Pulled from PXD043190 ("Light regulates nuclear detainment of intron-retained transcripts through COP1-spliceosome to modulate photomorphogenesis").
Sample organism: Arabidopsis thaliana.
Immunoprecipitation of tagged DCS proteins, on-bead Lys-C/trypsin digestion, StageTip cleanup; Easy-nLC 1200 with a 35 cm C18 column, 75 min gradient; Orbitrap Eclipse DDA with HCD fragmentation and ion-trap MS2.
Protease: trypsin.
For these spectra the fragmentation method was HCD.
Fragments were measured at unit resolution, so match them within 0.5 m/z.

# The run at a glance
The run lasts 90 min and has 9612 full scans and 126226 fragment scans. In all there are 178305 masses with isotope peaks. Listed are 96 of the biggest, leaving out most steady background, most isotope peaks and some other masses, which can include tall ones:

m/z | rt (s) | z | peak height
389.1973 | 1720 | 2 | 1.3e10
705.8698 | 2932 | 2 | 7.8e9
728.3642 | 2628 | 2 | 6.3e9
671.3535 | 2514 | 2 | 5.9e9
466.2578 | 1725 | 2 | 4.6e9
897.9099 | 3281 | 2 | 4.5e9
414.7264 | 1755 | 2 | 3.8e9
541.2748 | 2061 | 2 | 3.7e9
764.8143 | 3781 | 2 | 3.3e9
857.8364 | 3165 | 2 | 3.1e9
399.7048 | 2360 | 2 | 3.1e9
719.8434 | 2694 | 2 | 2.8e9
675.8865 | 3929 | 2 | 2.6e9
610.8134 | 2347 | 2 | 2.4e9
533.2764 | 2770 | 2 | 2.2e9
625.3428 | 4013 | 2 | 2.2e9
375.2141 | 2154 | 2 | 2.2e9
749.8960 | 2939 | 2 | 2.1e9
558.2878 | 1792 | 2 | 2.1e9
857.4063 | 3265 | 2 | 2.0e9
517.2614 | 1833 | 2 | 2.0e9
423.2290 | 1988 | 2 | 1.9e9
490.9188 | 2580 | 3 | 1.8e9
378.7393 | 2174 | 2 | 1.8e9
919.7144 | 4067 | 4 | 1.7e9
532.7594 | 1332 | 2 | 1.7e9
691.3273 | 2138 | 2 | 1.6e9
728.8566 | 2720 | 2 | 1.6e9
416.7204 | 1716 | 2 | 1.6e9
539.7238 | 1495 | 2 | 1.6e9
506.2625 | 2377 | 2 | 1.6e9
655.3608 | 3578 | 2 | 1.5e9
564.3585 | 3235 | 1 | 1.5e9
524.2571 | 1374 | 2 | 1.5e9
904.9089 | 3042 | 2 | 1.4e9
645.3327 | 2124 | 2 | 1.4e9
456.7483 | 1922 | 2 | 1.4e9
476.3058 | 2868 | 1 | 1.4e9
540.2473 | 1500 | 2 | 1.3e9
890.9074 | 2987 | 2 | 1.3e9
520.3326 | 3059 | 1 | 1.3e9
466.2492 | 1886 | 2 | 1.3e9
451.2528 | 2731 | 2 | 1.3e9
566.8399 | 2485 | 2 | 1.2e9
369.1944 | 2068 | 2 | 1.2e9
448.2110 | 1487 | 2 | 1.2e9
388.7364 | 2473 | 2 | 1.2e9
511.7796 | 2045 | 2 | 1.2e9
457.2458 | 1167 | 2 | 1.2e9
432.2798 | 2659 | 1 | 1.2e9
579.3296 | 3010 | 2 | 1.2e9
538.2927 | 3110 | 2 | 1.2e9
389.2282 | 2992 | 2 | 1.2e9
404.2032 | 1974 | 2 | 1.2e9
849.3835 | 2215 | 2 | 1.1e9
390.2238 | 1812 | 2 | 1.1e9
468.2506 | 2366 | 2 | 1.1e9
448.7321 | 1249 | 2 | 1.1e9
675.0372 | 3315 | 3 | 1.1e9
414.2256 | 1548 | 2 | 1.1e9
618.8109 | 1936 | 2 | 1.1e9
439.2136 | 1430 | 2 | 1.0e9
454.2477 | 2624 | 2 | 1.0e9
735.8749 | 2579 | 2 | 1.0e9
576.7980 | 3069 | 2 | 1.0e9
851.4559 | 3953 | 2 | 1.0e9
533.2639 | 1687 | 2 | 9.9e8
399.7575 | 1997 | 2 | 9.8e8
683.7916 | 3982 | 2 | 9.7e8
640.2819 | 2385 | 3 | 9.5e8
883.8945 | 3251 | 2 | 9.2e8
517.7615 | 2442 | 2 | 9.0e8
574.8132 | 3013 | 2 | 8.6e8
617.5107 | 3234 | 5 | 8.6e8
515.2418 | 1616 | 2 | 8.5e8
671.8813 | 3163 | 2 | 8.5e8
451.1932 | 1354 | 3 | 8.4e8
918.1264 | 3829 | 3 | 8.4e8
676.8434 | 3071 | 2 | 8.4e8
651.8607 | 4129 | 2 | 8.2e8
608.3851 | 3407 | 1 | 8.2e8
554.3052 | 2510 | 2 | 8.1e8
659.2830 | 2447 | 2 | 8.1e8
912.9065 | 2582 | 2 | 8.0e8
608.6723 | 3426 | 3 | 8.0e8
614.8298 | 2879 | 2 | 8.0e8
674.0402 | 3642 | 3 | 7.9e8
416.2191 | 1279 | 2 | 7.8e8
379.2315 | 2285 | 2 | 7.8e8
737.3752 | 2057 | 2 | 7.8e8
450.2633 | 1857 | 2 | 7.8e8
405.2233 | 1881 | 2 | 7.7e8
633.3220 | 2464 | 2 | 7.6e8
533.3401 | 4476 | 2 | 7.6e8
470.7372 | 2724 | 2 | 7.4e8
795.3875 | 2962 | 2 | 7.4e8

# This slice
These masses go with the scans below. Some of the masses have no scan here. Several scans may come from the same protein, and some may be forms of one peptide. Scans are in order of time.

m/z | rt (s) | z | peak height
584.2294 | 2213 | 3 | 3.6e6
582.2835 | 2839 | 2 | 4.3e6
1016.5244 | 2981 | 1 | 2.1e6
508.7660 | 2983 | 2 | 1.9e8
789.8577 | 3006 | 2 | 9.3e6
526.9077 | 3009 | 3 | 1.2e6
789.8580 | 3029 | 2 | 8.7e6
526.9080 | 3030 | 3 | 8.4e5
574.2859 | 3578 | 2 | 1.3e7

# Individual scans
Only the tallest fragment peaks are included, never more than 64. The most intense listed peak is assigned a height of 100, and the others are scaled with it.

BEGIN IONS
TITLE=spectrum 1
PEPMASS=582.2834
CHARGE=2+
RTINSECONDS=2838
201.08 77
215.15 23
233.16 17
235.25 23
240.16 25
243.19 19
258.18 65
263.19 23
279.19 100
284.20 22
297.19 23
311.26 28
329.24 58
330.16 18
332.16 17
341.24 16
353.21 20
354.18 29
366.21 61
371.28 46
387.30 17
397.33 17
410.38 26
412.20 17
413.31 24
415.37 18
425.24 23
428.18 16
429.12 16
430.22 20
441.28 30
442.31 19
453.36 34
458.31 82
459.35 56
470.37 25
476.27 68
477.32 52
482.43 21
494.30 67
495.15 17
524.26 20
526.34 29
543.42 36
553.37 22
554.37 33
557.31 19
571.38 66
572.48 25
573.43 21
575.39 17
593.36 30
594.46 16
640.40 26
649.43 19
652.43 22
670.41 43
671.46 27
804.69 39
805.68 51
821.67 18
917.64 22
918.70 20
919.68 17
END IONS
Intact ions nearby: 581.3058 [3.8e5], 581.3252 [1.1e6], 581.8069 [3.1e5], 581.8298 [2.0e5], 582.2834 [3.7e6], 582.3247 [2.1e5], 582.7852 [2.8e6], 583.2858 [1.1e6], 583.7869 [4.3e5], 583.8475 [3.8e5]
Proposed peptide: AEQELVQSLM(ox) (confidence 99%)
Peak assignments: 279.19 (y2) | 458.31 (b4) | 201.08 (b2) | 494.30 (y4) | 571.38 (b5) | 366.21 (y3) | 329.24 (b3) | 670.41 (b6) | 593.36 (y5) | 441.28 (b4-NH3) | 311.26 (b3-H2O) | 572.48 (b5 iso1) | 652.43 (b6-H2O) | 553.37 (b5-H2O) | 430.22 (a4) | 575.39 (y5-H2O) | 495.15 (y4 iso1)

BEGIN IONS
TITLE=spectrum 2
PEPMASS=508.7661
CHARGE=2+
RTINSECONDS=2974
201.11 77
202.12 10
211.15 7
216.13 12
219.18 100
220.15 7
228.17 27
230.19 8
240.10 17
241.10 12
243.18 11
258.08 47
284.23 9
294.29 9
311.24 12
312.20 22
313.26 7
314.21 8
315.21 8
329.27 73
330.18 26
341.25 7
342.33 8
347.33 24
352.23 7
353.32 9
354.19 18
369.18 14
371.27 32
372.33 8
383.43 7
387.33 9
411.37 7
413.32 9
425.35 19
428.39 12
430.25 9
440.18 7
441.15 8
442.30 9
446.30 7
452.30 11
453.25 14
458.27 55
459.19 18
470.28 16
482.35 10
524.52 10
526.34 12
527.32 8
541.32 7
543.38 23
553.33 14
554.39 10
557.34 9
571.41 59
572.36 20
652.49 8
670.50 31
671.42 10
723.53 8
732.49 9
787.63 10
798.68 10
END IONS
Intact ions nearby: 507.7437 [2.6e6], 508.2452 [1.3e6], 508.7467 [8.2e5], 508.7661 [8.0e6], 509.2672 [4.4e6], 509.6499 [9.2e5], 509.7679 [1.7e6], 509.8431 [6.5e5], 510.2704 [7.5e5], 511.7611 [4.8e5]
Against scan 1, this peptide measures about 147.03 Da lighter. Shared peaks include scan 1's b2, b3, b4, b5 and b6. Moved by the same mass: that scan's y3 to 219.18 (y2 here), y4 to 347.33 (y3 here), y5 to 446.30 (y4 here).
Proposed peptide: AEQELVQSL (confidence 99%)
Peak assignments: 219.18 (y2) | 201.11 (b2) | 329.27 (b3) | 571.41 (b5) | 458.27 (b4) | 670.50 (b6) | 347.33 (y3) | 312.20 (b3-NH3) | 572.36 (b5 iso1) | 459.19 (b4 iso1) | 553.33 (b5-H2O) | 428.39 (y4-H2O) | 311.24 (b3-H2O) | 652.49 (b6-H2O) | 441.15 (b4-NH3) | 440.18 (b4-H2O) | 446.30 (y4)

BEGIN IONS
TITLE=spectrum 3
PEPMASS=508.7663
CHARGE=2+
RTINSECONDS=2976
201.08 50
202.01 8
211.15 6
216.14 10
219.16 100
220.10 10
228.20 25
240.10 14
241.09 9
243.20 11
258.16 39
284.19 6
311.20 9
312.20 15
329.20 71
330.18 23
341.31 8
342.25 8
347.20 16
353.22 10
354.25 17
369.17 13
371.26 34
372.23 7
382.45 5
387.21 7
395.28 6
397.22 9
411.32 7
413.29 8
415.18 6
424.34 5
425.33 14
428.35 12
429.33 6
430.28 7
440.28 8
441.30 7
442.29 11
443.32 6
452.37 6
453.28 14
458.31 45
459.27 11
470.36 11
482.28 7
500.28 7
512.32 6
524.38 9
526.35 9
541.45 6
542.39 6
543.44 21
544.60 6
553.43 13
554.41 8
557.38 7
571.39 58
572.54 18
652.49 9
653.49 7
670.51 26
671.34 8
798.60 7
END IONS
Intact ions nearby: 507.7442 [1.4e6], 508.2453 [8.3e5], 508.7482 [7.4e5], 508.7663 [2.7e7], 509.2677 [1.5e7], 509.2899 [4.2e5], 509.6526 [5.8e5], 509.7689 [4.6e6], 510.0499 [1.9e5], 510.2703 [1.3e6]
The same precursor as scan 2 and at about the same time. Shared peaks include that scan's b2, b3, b4, b5, y2 and y3.
Proposed peptide: AEQELVQSL (confidence 99%)
Peak assignments: 219.16 (y2) | 329.20 (b3) | 571.39 (b5) | 201.08 (b2) | 458.31 (b4) | 670.51 (b6 or y6-H2O) | 572.54 (b5 iso1) | 347.20 (y3) | 312.20 (b3-NH3) | 553.43 (b5-H2O) | 428.35 (y4-H2O) | 459.27 (b4 iso1) | 652.49 (b6-H2O) | 311.20 (b3-H2O) | 440.28 (b4-H2O) | 430.28 (a4) | 542.39 (y5-NH3) | 541.45 (y5-H2O)

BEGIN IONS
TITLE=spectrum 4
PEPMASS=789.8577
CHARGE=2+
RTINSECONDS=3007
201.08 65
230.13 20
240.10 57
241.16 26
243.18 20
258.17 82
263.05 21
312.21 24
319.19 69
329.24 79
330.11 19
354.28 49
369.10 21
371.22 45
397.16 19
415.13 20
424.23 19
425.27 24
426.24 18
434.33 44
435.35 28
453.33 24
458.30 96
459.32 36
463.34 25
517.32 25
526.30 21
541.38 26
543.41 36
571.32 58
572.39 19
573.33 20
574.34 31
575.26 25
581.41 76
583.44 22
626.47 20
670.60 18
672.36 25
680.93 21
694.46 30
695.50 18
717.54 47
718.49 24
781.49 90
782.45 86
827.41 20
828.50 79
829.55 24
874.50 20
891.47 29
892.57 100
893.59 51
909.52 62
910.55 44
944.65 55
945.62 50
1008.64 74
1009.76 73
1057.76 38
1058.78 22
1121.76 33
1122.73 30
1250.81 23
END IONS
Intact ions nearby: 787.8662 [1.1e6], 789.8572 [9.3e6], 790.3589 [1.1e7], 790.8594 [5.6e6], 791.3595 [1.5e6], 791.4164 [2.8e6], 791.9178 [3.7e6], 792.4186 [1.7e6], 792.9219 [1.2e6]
Relative to scan 1, this peptide measures about 415.15 Da heavier. Recurring here: scan 1's b2, b3, b4, b5 and b6. Moved by the same mass: that scan's y2 to 694.46 (y5 here), y3 to 781.49 (y6 here), y4 to 909.52 (y7 here), y5 to 1008.64 (y8 here).
Proposed peptide: AEQELVQSLM(ox)DYH (confidence 99%)
Peak assignments: 458.30 (b4) | 781.49 (y6) | 329.24 (b3) | 581.41 (y4) | 1008.64 (y8) | 319.19 (y2) | 201.08 (b2) | 909.52 (y7) | 571.32 (b5) | 910.55 (y7 iso1) | 434.33 (y3) | 459.32 (b4 iso1) | 1121.76 (y9) | 694.46 (y5) | 891.47 (y7-H2O) | 312.21 (b3-NH3) | 1250.81 (y10) | 572.39 (b5 iso1) | 670.60 (b6)

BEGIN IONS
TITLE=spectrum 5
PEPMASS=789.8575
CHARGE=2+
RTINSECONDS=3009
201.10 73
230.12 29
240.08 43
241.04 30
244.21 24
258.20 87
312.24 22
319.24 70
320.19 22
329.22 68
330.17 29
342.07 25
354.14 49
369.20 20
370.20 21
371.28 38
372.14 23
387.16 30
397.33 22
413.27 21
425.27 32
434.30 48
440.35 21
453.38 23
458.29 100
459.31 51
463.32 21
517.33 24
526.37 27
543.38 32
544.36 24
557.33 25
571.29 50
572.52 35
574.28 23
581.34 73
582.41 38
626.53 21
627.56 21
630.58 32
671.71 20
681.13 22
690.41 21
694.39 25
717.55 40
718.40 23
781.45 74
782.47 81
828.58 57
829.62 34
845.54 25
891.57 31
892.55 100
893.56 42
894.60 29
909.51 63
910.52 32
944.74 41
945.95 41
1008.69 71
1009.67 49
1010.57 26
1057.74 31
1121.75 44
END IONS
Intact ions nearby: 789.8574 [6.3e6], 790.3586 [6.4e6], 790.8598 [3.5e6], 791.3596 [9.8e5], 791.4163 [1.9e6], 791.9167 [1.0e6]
The same precursor as scan 4 and at about the same time. The peaks in common include that scan's y2, y3, y4, y5, y6, y7, y8 and y9.
Proposed peptide: AEQELVQSLM(ox)DYH (confidence 99%)
Peak assignments: 458.29 (b4) | 781.45 (y6) | 201.10 (b2) | 581.34 (y4) | 1008.69 (y8) | 319.24 (y2) | 329.22 (b3) | 909.51 (y7) | 571.29 (b5) | 1009.67 (y8 iso1) | 434.30 (y3) | 1121.75 (y9) | 910.52 (y7 iso1) | 543.38 (a5) | 694.39 (y5) | 312.24 (b3-NH3) | 681.13 (y11-H2O²⁺) | 440.35 (b4-H2O)

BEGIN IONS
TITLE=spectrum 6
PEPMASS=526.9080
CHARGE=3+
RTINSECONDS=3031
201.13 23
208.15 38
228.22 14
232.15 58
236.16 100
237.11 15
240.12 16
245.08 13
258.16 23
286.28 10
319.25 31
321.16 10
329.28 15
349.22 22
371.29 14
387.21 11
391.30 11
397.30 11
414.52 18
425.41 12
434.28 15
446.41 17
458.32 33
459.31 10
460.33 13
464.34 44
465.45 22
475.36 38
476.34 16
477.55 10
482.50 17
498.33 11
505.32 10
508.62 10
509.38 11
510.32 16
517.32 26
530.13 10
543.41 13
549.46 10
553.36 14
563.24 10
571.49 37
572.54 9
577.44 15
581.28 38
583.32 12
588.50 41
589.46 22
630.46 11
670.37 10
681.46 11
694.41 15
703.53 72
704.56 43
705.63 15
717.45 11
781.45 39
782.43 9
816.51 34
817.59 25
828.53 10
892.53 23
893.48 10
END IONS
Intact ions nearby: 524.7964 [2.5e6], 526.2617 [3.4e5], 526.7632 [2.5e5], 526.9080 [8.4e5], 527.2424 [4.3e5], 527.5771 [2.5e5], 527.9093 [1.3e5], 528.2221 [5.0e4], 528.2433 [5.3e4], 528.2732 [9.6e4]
The same neutral mass as scan 4, at another charge and at about the same time. Shared peaks include scan 4's b4, b5, b6, y2, y3, y4, y5 and y6.
Proposed peptide: AEQELVQSLM(ox)DYH (confidence 99%)
Peak assignments: 703.53 (b12-H2O²⁺) | 781.45 (y6) | 581.28 (y4) | 571.49 (b5) | 458.32 (b4) | 319.25 (y2) | 201.13 (b2) | 434.28 (y3) | 694.41 (y5) | 329.28 (b3) | 553.36 (b5-H2O) | 543.41 (a5) | 670.37 (b6) | 459.31 (b4 iso1) | 572.54 (b5 iso1) | 782.43 (y6 iso1)

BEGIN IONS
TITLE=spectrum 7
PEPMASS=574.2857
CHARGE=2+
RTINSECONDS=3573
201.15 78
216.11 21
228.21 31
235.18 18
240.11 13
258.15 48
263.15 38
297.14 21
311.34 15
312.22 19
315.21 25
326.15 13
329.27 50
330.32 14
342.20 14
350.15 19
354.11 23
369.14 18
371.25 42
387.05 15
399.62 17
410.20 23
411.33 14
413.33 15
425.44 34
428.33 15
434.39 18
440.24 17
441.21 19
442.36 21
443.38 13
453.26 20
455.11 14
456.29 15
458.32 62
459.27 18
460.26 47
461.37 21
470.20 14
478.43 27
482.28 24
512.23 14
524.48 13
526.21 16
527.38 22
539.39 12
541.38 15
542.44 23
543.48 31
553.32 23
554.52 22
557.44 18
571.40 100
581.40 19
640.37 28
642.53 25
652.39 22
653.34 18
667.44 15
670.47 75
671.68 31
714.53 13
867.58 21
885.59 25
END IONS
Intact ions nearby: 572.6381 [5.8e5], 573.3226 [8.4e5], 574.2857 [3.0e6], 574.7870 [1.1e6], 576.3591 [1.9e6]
Compared with scan 1, the neutral mass is about 16.00 Da lighter. Recurring here: scan 1's b2, b3, b4, b5 and b6. Moved by the same mass: that scan's y2 to 263.15, y3 to 350.15, y4 to 478.43.
Proposed peptide: AEQELVQSLM (confidence 99%)
Peak assignments: 571.40 (b5) | 201.15 (b2) | 670.47 (b6) | 458.32 (b4) | 329.27 (b3) | 263.15 (y2) | 478.43 (y4) | 885.59 (b8) | 867.58 (b8-H2O) | 312.22 (b3-NH3) | 441.21 (b4-NH3) | 350.15 (y3) | 459.27 (b4 iso1) | 440.24 (b4-H2O) | 311.34 (b3-H2O)

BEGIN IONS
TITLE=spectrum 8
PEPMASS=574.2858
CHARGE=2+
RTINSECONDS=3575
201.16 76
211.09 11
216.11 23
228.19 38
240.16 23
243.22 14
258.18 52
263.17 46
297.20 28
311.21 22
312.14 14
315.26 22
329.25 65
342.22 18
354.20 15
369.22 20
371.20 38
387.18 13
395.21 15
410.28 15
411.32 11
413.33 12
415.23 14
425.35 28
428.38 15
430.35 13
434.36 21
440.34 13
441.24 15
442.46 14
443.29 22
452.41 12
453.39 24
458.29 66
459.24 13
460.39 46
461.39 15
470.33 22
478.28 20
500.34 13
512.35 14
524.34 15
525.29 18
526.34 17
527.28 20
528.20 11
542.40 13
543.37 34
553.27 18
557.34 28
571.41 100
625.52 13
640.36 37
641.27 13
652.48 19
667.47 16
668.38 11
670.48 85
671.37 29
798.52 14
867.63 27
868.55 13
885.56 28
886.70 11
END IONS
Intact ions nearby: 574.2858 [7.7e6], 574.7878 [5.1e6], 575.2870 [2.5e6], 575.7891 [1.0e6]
The same precursor as scan 7 and at about the same time. Shared peaks include scan 7's b2, b3, b4, b5, b6, b8, y2 and y4.
Proposed peptide: AEQELVQSLM (confidence 99%)
Peak assignments: 571.41 (b5) | 670.48 (b6) | 201.16 (b2) | 458.29 (b4) | 329.25 (b3) | 263.17 (y2) | 671.37 (b6 iso1) | 885.56 (b8) | 311.21 (b3-H2O) | 478.28 (y4) | 652.48 (b6-H2O) | 441.24 (b4-NH3) | 798.52 (b7) | 440.34 (b4-H2O) | 430.35 (a4) | 459.24 (b4 iso1) | 886.70 (b8 iso1)

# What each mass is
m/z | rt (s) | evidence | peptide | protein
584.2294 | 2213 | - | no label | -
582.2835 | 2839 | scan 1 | AEQELVQSLM(ox) | At4g01020
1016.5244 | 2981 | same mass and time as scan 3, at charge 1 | AEQELVQSL | At4g01020
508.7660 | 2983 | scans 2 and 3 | AEQELVQSL | At4g01020
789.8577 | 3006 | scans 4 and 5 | AEQELVQSLM(ox)DYH | At4g01020
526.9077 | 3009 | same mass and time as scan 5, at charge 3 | AEQELVQSLM(ox)DYH | At4g01020
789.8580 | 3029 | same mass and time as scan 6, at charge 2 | AEQELVQSLM(ox)DYH | At4g01020
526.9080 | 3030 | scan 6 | AEQELVQSLM(ox)DYH | At4g01020
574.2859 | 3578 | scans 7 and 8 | AEQELVQSLM | At4g01020

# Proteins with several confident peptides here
- Scans 1, 2, 3, 4, 5, 6, 7 and 8: 3 peptides of ATP-dependent RNA helicase DEAH11, chloroplastic (At4g01020, P0CE10). These scans cover residues 1461-1473 of its 1787 residues.